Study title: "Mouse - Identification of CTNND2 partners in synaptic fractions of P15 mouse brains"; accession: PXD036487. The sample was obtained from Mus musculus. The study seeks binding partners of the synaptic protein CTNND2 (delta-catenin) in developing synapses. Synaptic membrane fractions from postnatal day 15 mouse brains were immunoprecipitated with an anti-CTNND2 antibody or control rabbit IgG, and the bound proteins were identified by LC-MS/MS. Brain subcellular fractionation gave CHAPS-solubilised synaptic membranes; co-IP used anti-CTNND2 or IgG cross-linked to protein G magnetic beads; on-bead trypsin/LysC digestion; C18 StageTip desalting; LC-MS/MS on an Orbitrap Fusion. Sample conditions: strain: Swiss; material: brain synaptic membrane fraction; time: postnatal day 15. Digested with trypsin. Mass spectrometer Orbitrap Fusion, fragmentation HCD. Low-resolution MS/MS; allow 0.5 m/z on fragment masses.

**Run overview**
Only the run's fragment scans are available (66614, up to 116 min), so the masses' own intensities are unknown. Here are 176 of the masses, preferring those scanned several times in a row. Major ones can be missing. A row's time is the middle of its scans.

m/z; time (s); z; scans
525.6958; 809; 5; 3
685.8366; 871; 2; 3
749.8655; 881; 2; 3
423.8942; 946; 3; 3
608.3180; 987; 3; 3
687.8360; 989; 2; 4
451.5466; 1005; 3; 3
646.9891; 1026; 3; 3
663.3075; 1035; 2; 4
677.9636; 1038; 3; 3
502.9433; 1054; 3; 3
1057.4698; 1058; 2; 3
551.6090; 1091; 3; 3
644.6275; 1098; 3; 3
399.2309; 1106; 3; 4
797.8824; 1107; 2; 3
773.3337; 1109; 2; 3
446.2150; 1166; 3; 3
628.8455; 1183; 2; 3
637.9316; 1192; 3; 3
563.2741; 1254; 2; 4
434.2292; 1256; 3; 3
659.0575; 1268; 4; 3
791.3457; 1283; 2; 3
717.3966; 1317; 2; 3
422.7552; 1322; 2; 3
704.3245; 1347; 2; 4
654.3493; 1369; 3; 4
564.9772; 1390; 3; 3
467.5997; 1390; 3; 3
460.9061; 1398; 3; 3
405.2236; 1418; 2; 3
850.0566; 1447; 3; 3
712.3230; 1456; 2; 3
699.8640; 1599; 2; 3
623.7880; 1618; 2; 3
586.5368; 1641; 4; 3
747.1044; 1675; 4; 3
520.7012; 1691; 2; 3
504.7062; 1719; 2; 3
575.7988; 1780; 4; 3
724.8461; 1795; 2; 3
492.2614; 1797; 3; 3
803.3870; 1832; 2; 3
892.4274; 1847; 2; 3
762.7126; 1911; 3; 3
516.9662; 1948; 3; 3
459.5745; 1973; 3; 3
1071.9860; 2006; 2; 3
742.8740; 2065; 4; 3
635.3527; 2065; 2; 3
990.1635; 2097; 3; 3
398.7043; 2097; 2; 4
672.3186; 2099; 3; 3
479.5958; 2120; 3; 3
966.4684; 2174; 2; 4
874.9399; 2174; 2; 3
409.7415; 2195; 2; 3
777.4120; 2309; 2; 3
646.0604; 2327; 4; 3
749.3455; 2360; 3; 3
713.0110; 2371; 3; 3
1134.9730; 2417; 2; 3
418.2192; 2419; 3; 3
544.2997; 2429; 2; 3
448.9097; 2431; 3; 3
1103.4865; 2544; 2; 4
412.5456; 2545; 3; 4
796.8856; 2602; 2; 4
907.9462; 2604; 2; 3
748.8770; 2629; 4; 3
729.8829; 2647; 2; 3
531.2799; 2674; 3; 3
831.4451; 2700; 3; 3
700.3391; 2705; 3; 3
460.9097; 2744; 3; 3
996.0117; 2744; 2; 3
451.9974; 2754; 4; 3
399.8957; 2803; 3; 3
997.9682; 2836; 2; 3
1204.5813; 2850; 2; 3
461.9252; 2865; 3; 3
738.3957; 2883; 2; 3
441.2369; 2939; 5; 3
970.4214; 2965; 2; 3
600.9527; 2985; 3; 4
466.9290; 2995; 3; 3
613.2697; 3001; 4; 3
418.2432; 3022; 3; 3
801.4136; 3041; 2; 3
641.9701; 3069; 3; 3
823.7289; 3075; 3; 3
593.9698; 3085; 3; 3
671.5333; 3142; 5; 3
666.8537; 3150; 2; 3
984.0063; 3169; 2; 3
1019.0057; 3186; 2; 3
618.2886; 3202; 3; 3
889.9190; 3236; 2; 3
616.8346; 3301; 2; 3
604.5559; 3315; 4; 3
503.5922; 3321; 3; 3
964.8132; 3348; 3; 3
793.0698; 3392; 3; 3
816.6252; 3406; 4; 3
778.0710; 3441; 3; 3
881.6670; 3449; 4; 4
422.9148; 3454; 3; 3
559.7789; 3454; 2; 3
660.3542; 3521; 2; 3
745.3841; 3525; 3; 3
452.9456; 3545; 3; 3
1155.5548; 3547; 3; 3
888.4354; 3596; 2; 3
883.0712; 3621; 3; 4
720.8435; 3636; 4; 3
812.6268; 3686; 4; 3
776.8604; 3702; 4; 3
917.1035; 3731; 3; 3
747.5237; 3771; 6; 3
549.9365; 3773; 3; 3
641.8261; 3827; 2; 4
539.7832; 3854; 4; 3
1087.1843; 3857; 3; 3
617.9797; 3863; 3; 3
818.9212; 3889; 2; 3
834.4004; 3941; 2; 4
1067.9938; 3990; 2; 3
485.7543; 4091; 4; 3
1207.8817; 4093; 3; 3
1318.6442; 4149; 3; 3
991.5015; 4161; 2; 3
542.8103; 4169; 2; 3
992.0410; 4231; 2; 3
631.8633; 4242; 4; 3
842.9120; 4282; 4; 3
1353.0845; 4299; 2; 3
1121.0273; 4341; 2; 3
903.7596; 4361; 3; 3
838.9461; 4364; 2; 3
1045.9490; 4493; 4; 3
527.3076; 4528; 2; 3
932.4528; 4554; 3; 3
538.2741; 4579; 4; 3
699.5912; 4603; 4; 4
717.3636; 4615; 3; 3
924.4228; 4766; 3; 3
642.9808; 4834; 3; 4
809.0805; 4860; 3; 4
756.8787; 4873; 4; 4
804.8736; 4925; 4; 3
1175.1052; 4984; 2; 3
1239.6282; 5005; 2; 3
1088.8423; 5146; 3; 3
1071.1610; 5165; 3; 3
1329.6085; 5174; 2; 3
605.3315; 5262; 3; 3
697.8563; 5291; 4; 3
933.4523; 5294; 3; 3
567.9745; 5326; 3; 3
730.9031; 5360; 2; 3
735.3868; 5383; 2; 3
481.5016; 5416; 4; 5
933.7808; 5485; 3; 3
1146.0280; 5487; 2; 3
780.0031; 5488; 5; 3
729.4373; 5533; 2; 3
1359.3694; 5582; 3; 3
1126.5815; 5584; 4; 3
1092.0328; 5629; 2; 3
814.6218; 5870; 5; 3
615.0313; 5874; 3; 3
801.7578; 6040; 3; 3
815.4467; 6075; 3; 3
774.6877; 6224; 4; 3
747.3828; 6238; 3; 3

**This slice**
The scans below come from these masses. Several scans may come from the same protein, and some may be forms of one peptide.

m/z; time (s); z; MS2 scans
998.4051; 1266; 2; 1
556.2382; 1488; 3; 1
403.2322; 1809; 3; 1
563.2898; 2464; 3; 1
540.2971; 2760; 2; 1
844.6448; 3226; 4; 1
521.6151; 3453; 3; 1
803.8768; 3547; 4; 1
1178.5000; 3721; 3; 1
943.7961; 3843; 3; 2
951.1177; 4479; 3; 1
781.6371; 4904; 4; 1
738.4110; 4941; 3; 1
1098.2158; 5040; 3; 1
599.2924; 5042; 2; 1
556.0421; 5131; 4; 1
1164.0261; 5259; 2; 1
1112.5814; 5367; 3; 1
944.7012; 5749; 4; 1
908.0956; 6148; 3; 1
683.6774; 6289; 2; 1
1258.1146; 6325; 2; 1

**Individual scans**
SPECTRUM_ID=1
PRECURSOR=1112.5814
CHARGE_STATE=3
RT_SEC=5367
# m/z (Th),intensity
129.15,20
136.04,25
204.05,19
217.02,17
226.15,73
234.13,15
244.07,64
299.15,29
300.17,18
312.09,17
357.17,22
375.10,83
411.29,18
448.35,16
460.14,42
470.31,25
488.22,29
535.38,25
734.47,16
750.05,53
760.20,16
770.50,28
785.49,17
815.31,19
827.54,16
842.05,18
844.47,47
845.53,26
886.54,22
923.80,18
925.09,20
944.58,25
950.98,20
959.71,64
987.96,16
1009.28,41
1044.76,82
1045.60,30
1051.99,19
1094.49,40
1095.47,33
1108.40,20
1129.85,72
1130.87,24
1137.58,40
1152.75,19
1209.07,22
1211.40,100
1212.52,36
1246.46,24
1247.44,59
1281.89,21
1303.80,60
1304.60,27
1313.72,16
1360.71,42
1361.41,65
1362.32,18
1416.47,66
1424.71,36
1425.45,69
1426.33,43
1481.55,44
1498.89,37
Proposed sequence: GSVMIQNNAYAVAVANYAPNLSKDPVLSTISK [99%]
Protein: Gamma-aminobutyric acid receptor subunit alpha-2 (Gabra2, P26048)
Ions assigned:
y(23)^2 1211.40
b(4) 375.10
y(20)^2 1044.76
b(3)-H2O 226.15
y(22)^2 1129.85
b(3) 244.07
y(18)^2 or y(9) 959.71
y(25)^2 1303.80
y(14)^2 750.05
y(8) or b(8) 844.47
y(28)^2 1481.55
y(26)^2 1360.71
y(19)^2 1009.28
y(21)^2 1094.49
y(14) 1498.89
y(27)^2 1424.71
b(5) 488.22
Y immonium 136.04
b(5)-H2O 470.31
y(5) 535.38
b(24)^2 or y(24)^2 1246.46
b(4)-H2O 357.17
y(1)-H2O 129.15
y(15)^2 785.49
y(2)-NH3 217.02
y(8)-NH3 or b(8)-NH3 827.54
y(28)^3 987.96
y(4) 448.35
y(2) 234.13

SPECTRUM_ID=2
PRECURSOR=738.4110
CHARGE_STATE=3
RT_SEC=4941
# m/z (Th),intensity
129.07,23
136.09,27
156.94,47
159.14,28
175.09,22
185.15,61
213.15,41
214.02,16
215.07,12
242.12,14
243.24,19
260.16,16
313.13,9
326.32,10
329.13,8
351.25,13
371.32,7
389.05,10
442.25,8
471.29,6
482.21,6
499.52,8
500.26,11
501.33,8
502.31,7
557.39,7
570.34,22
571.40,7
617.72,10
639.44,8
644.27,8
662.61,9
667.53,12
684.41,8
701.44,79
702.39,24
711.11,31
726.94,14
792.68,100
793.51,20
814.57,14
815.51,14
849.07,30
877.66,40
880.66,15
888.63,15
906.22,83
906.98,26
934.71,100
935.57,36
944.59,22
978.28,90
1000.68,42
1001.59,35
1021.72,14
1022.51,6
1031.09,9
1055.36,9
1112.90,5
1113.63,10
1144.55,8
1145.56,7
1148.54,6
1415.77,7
Proposed sequence: LVIEEQSGPFIWIPSKEKL [99%]
Protein: Disks large homolog 2 (Dlg2, Q91XM9)
Ions assigned:
y(6) 701.44
a(2) 185.15
y(8) 1000.68
b(2) 213.15
b(15)^2 849.07
W immonium 159.14
y(6) M+1 702.39
y(16)^2 944.59
y(2)-NH3 243.24
y(2) 260.16
y(14)^2 815.51
y(7) 814.57
y(2)-H2O 242.12
y(6)^2 351.25
y(4)-NH3 500.26
b(3) 326.32
y(3) 389.05
y(9) 1113.63
y(6)-NH3 or a(6) 684.41
y(4)-H2O 499.52
y(9)^2 557.39
y(3)-H2O 371.32

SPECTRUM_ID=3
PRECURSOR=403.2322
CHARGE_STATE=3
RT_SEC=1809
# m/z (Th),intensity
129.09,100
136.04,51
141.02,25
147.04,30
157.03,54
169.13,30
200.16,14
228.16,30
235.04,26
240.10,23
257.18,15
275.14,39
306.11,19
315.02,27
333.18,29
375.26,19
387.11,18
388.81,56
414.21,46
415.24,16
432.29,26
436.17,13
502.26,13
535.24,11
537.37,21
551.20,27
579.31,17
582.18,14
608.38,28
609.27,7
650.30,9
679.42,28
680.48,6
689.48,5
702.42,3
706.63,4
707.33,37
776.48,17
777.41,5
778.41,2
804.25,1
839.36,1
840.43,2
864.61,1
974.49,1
Proposed sequence: QGFVPAAYVKK [99%]
Protein: Spectrin alpha chain, non-erythrocytic 1 (Sptan1, P16546)
Ions assigned:
y(1)-H2O 129.09
y(7)^2 388.81
Y immonium 136.04
b(4)-H2O 414.21
y(2) 275.14
b(2)-NH3 169.13
y(1) 147.04
b(3) 333.18
y(5) 608.38
y(6) 679.42
b(4) 432.29
y(4) 537.37
y(7) 776.48
y(2)-H2O 257.18
y(5) M+1 609.27
y(6) M+1 680.48
y(7) M+1 777.41

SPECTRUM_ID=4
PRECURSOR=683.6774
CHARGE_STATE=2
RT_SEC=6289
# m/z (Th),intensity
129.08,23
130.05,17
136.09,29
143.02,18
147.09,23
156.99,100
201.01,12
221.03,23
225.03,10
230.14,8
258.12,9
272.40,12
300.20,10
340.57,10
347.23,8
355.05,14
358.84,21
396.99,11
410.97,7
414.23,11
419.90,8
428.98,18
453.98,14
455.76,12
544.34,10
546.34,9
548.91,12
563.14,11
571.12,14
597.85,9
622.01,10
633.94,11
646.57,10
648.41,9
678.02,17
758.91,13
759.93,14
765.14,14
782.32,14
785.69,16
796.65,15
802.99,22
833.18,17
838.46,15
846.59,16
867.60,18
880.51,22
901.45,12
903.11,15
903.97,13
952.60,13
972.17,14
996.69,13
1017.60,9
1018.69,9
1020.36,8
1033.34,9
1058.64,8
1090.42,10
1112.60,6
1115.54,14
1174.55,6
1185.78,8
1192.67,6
Proposed sequence: unassigned

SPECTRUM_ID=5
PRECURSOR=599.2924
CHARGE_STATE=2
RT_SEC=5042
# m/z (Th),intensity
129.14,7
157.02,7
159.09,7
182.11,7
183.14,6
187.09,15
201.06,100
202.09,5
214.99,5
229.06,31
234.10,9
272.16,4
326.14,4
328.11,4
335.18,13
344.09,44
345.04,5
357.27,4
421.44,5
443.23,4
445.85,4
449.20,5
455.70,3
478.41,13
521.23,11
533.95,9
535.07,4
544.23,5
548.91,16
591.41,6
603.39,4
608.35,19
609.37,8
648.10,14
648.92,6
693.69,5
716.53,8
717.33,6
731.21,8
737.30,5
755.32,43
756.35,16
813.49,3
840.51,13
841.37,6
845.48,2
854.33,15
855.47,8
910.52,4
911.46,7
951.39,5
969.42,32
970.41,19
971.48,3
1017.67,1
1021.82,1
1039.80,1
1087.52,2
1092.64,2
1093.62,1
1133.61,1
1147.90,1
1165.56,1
Proposed sequence: DLDVFSWTSK [99%]
Protein: E3 ubiquitin-protein ligase MYCBP2 (Mycbp2, Q7TPH6)
Ions assigned:
a(2) 201.06
b(3) 344.09
y(6) 755.32
y(8) 969.42
b(2) 229.06
y(8) M+1 970.41
y(5) 608.35
y(6) M+1 756.35
y(7) 854.33
y(3) 335.18
y(4) 521.23
y(2) 234.10
y(5) M+1 609.37
y(7) M+1 855.47
W immonium 159.09
y(1)-H2O 129.14
y(6)-H2O 737.30
y(8)-H2O 951.39
b(3)-H2O 326.14
b(4) 443.23

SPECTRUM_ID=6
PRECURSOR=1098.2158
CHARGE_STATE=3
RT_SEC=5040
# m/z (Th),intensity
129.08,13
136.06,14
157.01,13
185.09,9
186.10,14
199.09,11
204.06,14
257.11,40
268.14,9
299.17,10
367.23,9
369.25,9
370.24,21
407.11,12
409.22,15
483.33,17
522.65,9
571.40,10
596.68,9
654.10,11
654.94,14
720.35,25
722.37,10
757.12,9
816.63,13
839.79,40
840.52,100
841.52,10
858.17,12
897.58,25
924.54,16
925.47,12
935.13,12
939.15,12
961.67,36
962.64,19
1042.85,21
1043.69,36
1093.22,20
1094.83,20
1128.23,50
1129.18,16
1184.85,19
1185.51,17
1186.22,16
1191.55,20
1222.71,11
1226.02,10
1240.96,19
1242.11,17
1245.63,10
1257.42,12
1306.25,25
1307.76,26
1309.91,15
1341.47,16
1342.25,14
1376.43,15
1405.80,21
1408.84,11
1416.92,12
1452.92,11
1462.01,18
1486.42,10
Proposed sequence: AGQILQ[+0.9840]AELLAVYGADPGTQDSSGKTPVDYAR [20%] or AGQILQAELLAVYGADPGTQ[+0.9840]DSSGKTPVDYAR [20%] or other [60%]
Too few site-determining ions to place the modification firmly.
Protein: ARF GTPase-activating protein GIT2 (Git2, Q9JLQ2), if the peptide is right
Ions assigned (first sequence):
y(22)^2 1128.23
b(3) 257.11
y(16)^2 839.79
y(19)^2 961.67
y(17)^2 897.58
y(6) 720.35
b(4) 370.24
y(20)^2 1042.85
y(27)^2 1405.80
y(23)^2 1184.85
y(24)^2 1240.96
b(5) 483.33
y(26)^2 1341.47
y(3) 409.22
b(28)-H2O^2 1376.43
Y immonium 136.06
b(2) 129.08

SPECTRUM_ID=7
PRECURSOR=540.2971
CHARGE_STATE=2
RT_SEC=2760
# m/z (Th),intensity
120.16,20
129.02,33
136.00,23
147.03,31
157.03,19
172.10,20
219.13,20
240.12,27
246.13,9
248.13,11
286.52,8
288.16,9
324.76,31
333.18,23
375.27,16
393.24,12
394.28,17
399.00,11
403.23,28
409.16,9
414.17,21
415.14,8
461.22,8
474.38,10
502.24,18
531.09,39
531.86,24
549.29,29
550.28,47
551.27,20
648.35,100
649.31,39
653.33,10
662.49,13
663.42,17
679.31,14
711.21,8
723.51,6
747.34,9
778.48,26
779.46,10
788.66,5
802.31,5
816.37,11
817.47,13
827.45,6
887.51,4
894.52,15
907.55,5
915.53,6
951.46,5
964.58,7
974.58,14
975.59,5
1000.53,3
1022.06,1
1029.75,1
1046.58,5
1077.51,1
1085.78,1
Relative to scan 3, the neutral mass is about 128.10 Da lighter. Shared peaks include that scan's b(3) and y(1). Moved by the same mass, divided by the ion's charge: that scan's y(4) to 409.16 (y(3) here), y(6) to 551.27 (y(5) here), y(7) to 648.35 (y(6) here), y(7)^2 to 324.76 (y(6)^2 here).
Proposed sequence: QGFVPAAYVK [99%]
Protein: Spectrin alpha chain, non-erythrocytic 1 (Sptan1, P16546)
Ions assigned:
y(6) 648.35
p-H2O^2 531.09
y(6) M+1 649.31
y(1)-H2O 129.02
y(6)^2 324.76
y(1) 147.03
b(3) 333.18
Y immonium 136.00
b(4)-H2O 414.17
F immonium 120.16
y(5) 551.27
y(8) 894.52
b(8)-NH3 817.47
b(8)-H2O 816.37
b(7)-H2O 653.33
y(3) 409.16
y(7) 747.34
y(2) 246.13
b(9)-H2O 915.53
y(9) 951.46

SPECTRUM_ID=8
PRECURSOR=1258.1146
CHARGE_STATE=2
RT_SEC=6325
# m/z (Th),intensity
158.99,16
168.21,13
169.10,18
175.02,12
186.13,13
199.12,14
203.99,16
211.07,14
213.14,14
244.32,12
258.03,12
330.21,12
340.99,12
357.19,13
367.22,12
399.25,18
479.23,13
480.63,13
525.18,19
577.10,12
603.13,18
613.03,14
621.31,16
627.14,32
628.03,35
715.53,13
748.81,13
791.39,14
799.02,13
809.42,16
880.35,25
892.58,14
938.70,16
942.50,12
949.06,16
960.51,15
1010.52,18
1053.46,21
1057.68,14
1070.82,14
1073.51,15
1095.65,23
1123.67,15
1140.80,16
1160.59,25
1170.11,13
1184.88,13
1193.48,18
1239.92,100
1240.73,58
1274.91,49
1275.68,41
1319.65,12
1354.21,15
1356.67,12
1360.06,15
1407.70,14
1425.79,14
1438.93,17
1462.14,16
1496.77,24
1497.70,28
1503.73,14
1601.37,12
Proposed sequence: no peptide assigned

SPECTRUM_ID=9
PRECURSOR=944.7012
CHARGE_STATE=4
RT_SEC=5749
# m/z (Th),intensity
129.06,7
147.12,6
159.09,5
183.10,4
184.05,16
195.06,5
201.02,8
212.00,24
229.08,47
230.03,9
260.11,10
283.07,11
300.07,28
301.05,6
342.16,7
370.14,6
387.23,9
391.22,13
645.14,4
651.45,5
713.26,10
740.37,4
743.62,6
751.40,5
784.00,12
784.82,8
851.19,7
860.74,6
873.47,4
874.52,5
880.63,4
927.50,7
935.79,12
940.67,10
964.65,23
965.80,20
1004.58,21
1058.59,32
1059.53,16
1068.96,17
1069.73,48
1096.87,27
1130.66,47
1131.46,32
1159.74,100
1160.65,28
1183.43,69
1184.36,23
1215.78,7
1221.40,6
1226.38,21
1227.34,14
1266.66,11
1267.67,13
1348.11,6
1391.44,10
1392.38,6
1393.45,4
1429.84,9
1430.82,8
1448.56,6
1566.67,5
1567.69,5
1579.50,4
Proposed sequence: NNASTDYDLSDKSINPLGGFVHYGEVTN[+0.9840]DFIMLK [40%] or NNASTDYDLSDKSIN[+0.9840]PLGGFVHYGEVTNDFIMLK [20%] or other [40%]
Too few site-determining ions to place the modification firmly.
Protein: Large ribosomal subunit protein uL3 (Rpl3, P27659), if the peptide is right
Ions assigned (first sequence):
y(31)^3 1159.74
y(21)^2 or y(32)^3 1183.43
y(19)^2 1069.73
b(2) 229.08
y(30)^3 1130.66
y(28)^3 1058.59
b(3) 300.07
y(29)^3 or b(21)-NH3^2 1096.87
b(2)-NH3 212.00
y(17)^2 964.65
y(27)^3 or b(28)^3 1004.58
y(22)^2 1226.38
y(3) 391.22
y(11) 1267.67
b(3)-NH3 283.07
y(25)^2 1391.44
y(2) 260.11
b(4) 387.23
a(2) 201.02
y(1)-H2O 129.06
b(4)-NH3 370.14
y(33)^3 1221.40
y(1) 147.12
y(20)^3 751.40
y(5) 651.45
y(13) 1567.69

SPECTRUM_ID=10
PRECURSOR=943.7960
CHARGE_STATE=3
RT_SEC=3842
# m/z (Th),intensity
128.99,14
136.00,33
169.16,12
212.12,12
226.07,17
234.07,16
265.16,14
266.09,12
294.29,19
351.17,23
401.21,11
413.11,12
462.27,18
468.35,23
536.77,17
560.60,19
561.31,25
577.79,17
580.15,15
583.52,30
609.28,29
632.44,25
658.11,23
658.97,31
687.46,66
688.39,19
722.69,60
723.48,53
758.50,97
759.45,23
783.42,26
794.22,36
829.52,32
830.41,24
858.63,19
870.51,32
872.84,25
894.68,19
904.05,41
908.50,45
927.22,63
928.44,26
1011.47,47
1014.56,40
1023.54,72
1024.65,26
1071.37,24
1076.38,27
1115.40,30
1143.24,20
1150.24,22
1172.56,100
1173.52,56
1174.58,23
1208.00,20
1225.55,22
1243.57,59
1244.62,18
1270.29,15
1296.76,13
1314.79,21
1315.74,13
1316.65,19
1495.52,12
Proposed sequence: TSLPQHVMEPPVGAAAAGTSGSSLDSFSK [99%]
Protein: Proline-rich transmembrane protein 3 (Prrt3, Q6PE13)
Ions assigned:
y(12) 1172.56
b(15)^2 758.50
b(9) 1023.54
b(13)^2 687.46
y(9) 927.22
b(14)^2 722.69
y(13) 1243.57
y(12) M+1 1173.52
b(19)^2 908.50
y(20)^2 904.05
y(10) 1014.56
b(16)^2 794.22
b(17)^2 829.52
y(8) 870.51
b(12)^2 658.97
y(5) 583.52
y(11) 1115.40
b(11)^2 609.28
y(7) 783.42
b(9) M+1 1024.65
y(14)^2 658.11
y(4) 468.35
y(13)-H2O or b(26)^2 1225.55
y(14) 1314.79
y(24)-H2O^2 1143.24
b(12) 1316.65
y(13) M+1 1244.62
y(2) 234.07
y(14) M+1 1315.74

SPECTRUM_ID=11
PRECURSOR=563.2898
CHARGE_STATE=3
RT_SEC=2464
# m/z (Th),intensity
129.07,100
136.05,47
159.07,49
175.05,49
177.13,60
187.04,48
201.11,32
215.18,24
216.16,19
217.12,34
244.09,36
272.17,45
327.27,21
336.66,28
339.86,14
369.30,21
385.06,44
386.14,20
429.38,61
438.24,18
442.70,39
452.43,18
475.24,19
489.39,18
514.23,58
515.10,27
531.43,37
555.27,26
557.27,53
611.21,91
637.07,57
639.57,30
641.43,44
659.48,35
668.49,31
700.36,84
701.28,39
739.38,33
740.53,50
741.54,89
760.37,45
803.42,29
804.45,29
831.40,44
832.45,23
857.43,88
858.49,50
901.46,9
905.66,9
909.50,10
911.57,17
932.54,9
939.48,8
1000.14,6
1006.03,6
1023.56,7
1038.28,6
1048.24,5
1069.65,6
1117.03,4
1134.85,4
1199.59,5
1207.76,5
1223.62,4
Proposed sequence: RLDEWMPTKENLR [99%]
Protein: Large ribosomal subunit protein mL39 (Mrpl39, Q9JKF7)
Ions assigned:
a(1) 129.07
y(7) 857.43
b(5) 700.36
y(7)^2 429.38
b(4) 514.23
p-H2O^3 557.27
y(7) M+1 858.49
y(1) 175.05
W immonium 159.07
b(2)^2 136.05
y(6) 760.37
b(3) 385.06
b(6) 831.40
b(5) M+1 701.28
y(4) 531.43
y(5) 659.48
b(4) M+1 515.10
b(6) M+1 832.45

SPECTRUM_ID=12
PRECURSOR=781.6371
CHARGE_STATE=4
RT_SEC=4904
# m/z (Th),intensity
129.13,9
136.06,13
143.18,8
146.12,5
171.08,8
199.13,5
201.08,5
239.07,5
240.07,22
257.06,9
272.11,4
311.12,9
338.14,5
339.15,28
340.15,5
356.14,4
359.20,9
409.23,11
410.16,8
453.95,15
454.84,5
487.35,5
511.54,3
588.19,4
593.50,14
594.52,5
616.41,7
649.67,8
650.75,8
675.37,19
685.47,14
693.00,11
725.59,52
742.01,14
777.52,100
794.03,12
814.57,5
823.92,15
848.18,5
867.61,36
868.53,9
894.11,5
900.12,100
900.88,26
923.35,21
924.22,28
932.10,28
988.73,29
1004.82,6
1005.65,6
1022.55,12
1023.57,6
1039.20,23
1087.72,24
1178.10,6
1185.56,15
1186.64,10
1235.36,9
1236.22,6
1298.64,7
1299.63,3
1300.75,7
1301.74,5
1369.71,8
Proposed sequence: QQVAPMDDETGKELVLALYDYQEKSPR [99%]
Protein: Spectrin alpha chain, non-erythrocytic 1 (Sptan1, P16546)
Ions assigned:
p-H2O^4 777.52
y(23)^3 900.12
y(22)^3 867.61
b(3)-NH3 339.15
b(2)-NH3 240.07
y(9) 1185.56
y(21)^3 823.92
y(9)^2 593.50
y(12)^2 742.01
y(11)^2 685.47
Y immonium 136.06
y(8) 1022.55
b(4)-H2O 409.23
y(9) M+1 1186.64
b(2)^2 129.13
y(21)^2 1235.36
y(3) 359.20
b(2) 257.06
b(12)^2 650.75
y(11) 1369.71
y(5) 616.41
y(10) 1298.64
y(8) M+1 1023.57
b(3)-H2O 338.14
b(2)-H2O 239.07
y(14)^2 848.18
y(4) 487.35
y(2) 272.11
b(3) 356.14
y(10) M+1 1299.63

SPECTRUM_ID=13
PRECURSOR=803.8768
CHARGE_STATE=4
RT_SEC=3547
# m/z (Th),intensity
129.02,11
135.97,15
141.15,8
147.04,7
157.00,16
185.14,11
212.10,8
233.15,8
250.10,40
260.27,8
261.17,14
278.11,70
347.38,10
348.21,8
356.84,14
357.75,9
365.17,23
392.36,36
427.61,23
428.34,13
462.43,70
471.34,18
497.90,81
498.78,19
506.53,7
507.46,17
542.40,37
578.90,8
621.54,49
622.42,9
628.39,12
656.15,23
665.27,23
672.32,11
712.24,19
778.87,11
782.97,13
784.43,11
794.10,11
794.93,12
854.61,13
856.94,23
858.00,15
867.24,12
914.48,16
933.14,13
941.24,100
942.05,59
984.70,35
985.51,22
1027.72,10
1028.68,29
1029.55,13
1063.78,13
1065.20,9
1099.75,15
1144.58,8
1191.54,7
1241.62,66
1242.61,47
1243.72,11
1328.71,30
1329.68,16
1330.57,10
Proposed sequence: RPAASSAAAASAAASSPAGGGGEAQELLEHCGVCR at M+2 [70%] or RPAASSAAAASAAASSPAGGGGEAQ[+0.9840]ELLEHCGVCR at M+1 [20%]
Deamidation and a 13C precursor both add about 1 Da.
Protein: Transcription intermediary factor 1-beta (Trim28, Q62318)
Ions assigned (first sequence):
y(2) 278.11
b(15) 1241.62
b(15)^2 621.54
b(15) M+1 1242.61
b(13)^2 542.40
b(9)^2 392.36
b(16) 1328.71
b(10)^2 427.61
b(8) 712.24
b(11)^2 471.34
b(16) M+1 1329.68
y(1)-H2O 157.00
b(8)^2 356.84
y(2)-NH3 261.17
b(10) or b(22)-NH3^2 854.61
y(19)^3 628.39
a(1) 129.02

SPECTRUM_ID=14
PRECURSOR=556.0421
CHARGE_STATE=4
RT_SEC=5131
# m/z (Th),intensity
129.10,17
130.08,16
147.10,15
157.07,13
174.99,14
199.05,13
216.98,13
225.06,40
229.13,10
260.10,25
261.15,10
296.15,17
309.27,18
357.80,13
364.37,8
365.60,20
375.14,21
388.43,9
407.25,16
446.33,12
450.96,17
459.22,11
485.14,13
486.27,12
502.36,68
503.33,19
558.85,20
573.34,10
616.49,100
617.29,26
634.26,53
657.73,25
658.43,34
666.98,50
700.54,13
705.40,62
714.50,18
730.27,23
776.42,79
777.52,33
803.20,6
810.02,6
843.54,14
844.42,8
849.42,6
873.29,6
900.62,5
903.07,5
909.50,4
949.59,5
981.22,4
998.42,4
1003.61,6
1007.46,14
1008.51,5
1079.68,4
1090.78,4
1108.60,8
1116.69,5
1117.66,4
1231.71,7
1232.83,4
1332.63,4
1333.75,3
Proposed sequence: SHAALHILGCLDTLAAMQDLK [99%]
Protein: E3 ubiquitin-protein ligase MYCBP2 (Mycbp2, Q7TPH6)
Ions assigned:
b(12)^2 616.49
y(7) 776.42
b(10)^2 502.36
y(6) 705.40
y(5) 634.26
b(13)^2 666.98
b(2) 225.06
y(7) M+1 777.52
b(13)-H2O^2 657.73
y(2) 260.10
b(7) 730.27
y(3) 375.14
b(11)^2 558.85
b(7)^2 365.60
b(14)-H2O^2 714.50
b(6)^2 309.27
b(9)^2 450.96
y(1)-H2O 129.10
b(3) 296.15
y(1) 147.10
b(8) 843.54
b(8) M+1 844.42
b(12) 1231.71
b(10) 1003.61
y(15)^2 803.20
b(9) 900.62
b(11) 1116.69
b(12) M+1 1232.83
b(11) M+1 1117.66
b(13) 1332.63
b(13) M+1 1333.75

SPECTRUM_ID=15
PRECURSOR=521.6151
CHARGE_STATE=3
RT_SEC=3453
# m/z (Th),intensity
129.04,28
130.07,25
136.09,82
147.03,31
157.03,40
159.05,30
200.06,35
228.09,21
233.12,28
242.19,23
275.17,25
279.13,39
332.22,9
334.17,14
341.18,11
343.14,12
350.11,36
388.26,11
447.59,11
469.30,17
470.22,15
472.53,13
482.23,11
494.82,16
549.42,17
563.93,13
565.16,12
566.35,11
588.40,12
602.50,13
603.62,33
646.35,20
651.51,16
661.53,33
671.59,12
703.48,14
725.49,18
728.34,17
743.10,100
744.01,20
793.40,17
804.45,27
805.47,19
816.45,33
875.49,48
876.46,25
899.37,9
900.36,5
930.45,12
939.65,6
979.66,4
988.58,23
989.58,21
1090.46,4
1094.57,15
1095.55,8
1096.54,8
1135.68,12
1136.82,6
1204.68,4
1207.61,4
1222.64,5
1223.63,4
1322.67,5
Proposed sequence: IQVQDWFSNGIKK [99%]
Protein: E3 ubiquitin-protein ligase MYCBP2 (Mycbp2, Q7TPH6)
Ions assigned:
y(11)^2 661.53
y(1) 147.03
W immonium 159.05
y(1)-H2O 129.04
y(2) 275.17
b(2) 242.19
y(6) 646.35
y(12)^2 725.49
y(7) 793.40
b(4) 469.30
y(9) 1094.57
b(10)^2 588.40
y(3) 388.26
b(3) 341.18
b(7)-H2O 899.37
y(9) M+1 1095.55
y(10) 1222.64
y(8) 979.66
a(9) 1090.46
y(10)-H2O 1204.68
y(10) M+1 1223.63

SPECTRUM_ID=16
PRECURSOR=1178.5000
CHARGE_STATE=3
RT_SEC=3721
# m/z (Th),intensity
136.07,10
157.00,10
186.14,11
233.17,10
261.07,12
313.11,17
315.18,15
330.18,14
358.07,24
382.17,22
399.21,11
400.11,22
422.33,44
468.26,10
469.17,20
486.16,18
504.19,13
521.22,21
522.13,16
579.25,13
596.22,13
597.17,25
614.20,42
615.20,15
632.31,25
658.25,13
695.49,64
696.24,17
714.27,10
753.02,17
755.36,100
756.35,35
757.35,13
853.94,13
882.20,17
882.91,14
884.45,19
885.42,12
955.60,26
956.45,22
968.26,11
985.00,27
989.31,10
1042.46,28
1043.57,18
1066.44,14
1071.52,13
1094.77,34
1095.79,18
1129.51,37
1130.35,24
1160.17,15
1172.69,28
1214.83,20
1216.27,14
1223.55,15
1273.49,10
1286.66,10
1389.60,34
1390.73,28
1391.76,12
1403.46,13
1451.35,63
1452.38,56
Proposed sequence: QGSGSSQPMEVQEGYGFGSDDPYSSAEPHVSGMK at M+1 [45%] or other [55%]
Protein: Transcription intermediary factor 1-beta (Trim28, Q62318), if the peptide is right
Ions assigned:
y(7) 755.36
y(13)^2 695.49
y(27)^2 1451.35
y(4) 422.33
b(7)-H2O 614.20
y(11) 1129.51
y(7) M+1 756.35
y(13) 1389.60
y(21)^2 1094.77
y(13) M+1 1390.73
y(10) 1042.46
b(7) 632.31
y(11) M+1 1130.35
b(5)-NH3 400.11
y(5) 521.22
y(8) 884.45
y(10) M+1 1043.57
b(6)-H2O 486.16
b(4)-NH3 313.11
y(14)^2 753.02
b(4) 330.18
y(20)^2 1066.44
y(16)^2 853.94
b(6) 504.19
y(6) 658.25
y(2)-NH3 or y(5)^2 261.07
b(5)-H2O 399.21
b(2) 186.14
Y immonium 136.07
b(10) 989.31

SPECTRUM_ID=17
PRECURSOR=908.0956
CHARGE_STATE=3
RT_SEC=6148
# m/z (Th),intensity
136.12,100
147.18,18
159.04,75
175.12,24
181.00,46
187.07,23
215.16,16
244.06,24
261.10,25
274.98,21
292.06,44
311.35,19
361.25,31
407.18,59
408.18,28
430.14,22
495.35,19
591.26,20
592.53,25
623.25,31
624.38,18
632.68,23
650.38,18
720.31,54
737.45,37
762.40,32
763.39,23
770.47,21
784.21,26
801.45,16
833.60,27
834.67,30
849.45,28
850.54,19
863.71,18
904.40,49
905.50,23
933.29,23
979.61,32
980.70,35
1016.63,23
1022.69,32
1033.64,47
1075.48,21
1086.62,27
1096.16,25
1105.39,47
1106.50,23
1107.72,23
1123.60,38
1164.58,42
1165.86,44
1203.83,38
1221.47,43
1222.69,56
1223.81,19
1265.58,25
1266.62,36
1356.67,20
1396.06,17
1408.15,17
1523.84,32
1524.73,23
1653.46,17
Proposed sequence: SFRVASNPYTWFTMEALEETWR at M+1 [99%]
Protein: Spectrin alpha chain, non-erythrocytic 1 (Sptan1, P16546)
Ions assigned:
Y immonium 136.12
W immonium 159.04
y(5) 720.31
y(7) 904.40
y(8) 1033.64
y(19)^2 1165.86
y(9) 1164.58
b(10) 1123.60
y(15)^2 980.70
b(9) 1022.69
b(7) 762.40
y(2) 361.25
y(6) 833.60
y(10) 1265.58
y(1) 175.12
y(7) M+1 905.50
b(8)^2 430.14
b(13)-H2O^2 770.47
y(4) 591.26

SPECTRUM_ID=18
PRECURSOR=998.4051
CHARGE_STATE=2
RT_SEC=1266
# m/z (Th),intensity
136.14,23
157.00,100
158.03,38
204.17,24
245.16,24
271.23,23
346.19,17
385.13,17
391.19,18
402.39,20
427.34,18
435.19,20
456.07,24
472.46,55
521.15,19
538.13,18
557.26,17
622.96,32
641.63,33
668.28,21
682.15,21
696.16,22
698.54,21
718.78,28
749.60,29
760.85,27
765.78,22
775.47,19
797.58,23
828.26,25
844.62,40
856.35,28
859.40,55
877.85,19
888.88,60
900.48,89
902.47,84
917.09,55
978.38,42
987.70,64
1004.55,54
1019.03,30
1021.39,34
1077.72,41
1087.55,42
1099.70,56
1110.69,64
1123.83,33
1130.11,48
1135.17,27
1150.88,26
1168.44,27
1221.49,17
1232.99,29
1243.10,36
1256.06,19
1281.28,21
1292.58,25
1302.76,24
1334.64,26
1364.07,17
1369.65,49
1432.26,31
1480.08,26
Proposed sequence: not identified

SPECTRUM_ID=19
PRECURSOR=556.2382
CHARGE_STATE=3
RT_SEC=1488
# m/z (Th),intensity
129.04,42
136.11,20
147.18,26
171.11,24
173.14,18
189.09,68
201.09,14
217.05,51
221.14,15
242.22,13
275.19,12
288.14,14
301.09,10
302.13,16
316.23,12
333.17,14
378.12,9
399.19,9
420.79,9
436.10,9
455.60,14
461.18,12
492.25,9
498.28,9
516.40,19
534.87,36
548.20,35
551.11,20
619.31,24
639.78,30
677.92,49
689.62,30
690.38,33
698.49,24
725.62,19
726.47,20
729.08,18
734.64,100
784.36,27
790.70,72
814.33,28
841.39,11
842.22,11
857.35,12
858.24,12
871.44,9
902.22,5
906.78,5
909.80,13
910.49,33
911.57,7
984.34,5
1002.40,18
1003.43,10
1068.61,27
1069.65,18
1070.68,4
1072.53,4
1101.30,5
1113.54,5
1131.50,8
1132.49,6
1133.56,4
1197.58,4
Proposed sequence: SEATFEMSMHHTMK [99%]
Protein: E3 ubiquitin-protein ligase MYCBP2 (Mycbp2, Q7TPH6)
Ions assigned:
y(13)^2 790.70
a(2) 189.09
b(2) 217.05
y(1)-H2O 129.04
y(11)^2 690.38
y(10)^2 639.78
y(6) 784.36
y(1) 147.18
y(4) 516.40
y(8) 1002.40
b(3) 288.14
y(8) M+1 1003.43
y(7) 871.44
y(9)^3 378.12
y(4)-H2O 498.28
y(7)^2 436.10
y(9) 1131.50
y(9) M+1 1132.49
y(9)-H2O 1113.54
y(8)-H2O 984.34

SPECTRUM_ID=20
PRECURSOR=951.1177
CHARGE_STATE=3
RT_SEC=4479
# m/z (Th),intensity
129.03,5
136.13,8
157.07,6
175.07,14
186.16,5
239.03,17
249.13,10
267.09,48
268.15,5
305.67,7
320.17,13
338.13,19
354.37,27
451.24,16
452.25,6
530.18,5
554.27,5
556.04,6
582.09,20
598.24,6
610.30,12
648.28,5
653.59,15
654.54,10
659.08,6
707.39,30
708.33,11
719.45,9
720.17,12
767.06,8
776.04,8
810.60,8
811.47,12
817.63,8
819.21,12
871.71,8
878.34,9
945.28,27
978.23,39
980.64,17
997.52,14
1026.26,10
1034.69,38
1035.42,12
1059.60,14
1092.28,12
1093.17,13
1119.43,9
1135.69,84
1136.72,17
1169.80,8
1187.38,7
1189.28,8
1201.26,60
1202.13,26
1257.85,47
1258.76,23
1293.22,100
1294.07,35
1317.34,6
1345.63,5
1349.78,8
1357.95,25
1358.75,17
Proposed sequence: HEALMSDLSAYGSSIQALREQAQSCR [90%]
Protein: Spectrin alpha chain, non-erythrocytic 1 (Sptan1, P16546)
Ions assigned:
y(24)^2 1293.22
y(21)^2 1135.69
y(22)^2 1201.26
b(2) 267.09
y(23)^2 1257.85
y(18)^2 978.23
y(19)^2 1034.69
p-H2O^3 945.28
y(25)^2 1357.95
b(3) 338.13
a(2) 239.03
b(4) 451.24
y(1) 175.07
b(3)-H2O 320.17
y(20)^2 1092.28
b(2)-H2O 249.13
y(15)^2 817.63
Y immonium 136.13
b(4) M+1 452.25
y(1)-H2O 157.07
a(5) 554.27

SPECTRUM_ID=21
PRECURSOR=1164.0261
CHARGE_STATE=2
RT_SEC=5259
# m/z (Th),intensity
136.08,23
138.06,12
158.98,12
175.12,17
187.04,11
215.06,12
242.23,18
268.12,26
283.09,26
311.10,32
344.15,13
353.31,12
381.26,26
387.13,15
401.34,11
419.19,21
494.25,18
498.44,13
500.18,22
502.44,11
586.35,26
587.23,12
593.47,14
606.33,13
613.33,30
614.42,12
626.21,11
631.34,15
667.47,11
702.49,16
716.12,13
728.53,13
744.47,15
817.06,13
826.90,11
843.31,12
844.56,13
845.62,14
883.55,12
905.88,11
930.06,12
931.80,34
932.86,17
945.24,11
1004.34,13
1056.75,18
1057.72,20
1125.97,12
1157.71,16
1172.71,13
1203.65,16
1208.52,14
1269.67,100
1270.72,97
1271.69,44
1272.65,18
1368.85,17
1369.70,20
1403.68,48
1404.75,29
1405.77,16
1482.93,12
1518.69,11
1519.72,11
Proposed sequence: WMTIEFDPQCGTAQSEDVIR at M+1 [90%]
Protein: E3 ubiquitin-protein ligase MYCBP2 (Mycbp2, Q7TPH6)
Ions assigned:
y(13) 1403.68
y(5)-H2O 613.33
y(13) M+1 1404.75
b(3) 419.19
y(1) 175.12
y(13)^2 702.49
y(5) 631.34
y(3) 387.13
y(5)-H2O M+1 614.42
y(14) 1518.69
y(4) 502.44
b(3)-H2O 401.34
y(14) M+1 1519.72

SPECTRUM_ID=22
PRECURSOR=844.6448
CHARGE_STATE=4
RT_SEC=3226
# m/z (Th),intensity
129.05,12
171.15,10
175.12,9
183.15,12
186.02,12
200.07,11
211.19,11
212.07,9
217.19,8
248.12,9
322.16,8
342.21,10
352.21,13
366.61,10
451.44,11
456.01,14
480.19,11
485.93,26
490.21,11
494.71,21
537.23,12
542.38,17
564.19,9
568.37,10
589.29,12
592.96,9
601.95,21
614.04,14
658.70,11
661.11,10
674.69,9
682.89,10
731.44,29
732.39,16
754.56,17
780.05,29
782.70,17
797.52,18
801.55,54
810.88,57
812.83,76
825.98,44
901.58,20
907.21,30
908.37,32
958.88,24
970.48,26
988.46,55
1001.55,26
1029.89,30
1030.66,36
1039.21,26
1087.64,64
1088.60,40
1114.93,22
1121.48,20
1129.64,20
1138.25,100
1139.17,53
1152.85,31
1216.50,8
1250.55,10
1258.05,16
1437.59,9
Proposed sequence: TSSRPAMIGSLTDGSTETFWESGDEDKNKTK [90%]
Protein: E3 ubiquitin-protein ligase MYCBP2 (Mycbp2, Q7TPH6)
Ions assigned:
y(20)^2 1138.25
y(19)^2 1087.64
b(10) 988.46
y(22)^3 825.98
y(18)^2 1029.89
b(7) or b(15)^2 731.44
b(19)^2 or b(10)-H2O 970.48
y(17)^2 1001.55
b(12)^2 601.95
b(10)^2 494.71
y(10) 1121.48
b(9) 901.58
y(1)-H2O 129.05
b(9)^2 451.44
y(4) 490.21
y(11) 1250.55
b(2)-H2O 171.15
y(2) 248.12

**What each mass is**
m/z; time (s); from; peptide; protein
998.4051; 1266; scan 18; no label; -
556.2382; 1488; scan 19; SEATFEMSMHHTMK; Mycbp2
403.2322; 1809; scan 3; QGFVPAAYVKK; Sptan1
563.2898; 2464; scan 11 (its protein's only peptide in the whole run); RLDEWMPTKENLR; Mrpl39 (rests on one peptide)
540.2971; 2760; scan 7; QGFVPAAYVK; Sptan1
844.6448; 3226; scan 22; TSSRPAMIGSLTDGSTETFWESGDEDKNKTK; Mycbp2
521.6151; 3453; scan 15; IQVQDWFSNGIKK; Mycbp2
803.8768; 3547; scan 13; RPAASSAAAASAAASSPAGGGGEAQELLEHCGVCR at M+2 (uncertain); Trim28
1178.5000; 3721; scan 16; QGSGSSQPMEVQEGYGFGSDDPYSSAEPHVSGMK at M+1 (only a guess); Trim28, if the peptide is right
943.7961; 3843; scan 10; TSLPQHVMEPPVGAAAAGTSGSSLDSFSK; Prrt3
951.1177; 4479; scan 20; HEALMSDLSAYGSSIQALREQAQSCR; Sptan1
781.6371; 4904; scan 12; QQVAPMDDETGKELVLALYDYQEKSPR; Sptan1
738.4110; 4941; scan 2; LVIEEQSGPFIWIPSKEKL; Dlg2
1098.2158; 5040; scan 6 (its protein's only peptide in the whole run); AGQILQ[+0.9840]AELLAVYGADPGTQDSSGKTPVDYAR (only a guess); Git2, if the peptide is right (rests on one peptide)
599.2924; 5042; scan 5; DLDVFSWTSK; Mycbp2
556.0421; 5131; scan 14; SHAALHILGCLDTLAAMQDLK; Mycbp2
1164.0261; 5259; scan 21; WMTIEFDPQCGTAQSEDVIR at M+1; Mycbp2
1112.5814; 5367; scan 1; GSVMIQNNAYAVAVANYAPNLSKDPVLSTISK; Gabra2
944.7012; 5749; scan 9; NNASTDYDLSDKSINPLGGFVHYGEVTN[+0.9840]DFIMLK (only a guess); Rpl3, if the peptide is right
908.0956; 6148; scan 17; SFRVASNPYTWFTMEALEETWR at M+1; Sptan1
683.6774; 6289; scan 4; no label; -
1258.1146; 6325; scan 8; no label; -

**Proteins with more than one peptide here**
- Scans 3, 7, 12, 17 and 20: 5 peptides of Spectrin alpha chain, non-erythrocytic 1 (Sptan1, P16546). These scans cover residues 932-984, 1013-1023 and 2159-2180 of its 2472 residues.
- Scans 5, 14, 15, 19, 21 and 22: 6 peptides of E3 ubiquitin-protein ligase MYCBP2 (Mycbp2, Q7TPH6). These scans cover residues 335-347, 1189-1209, 2044-2063, 2559-2568, 3210-3223 and 3821-3851 of its 4749 residues.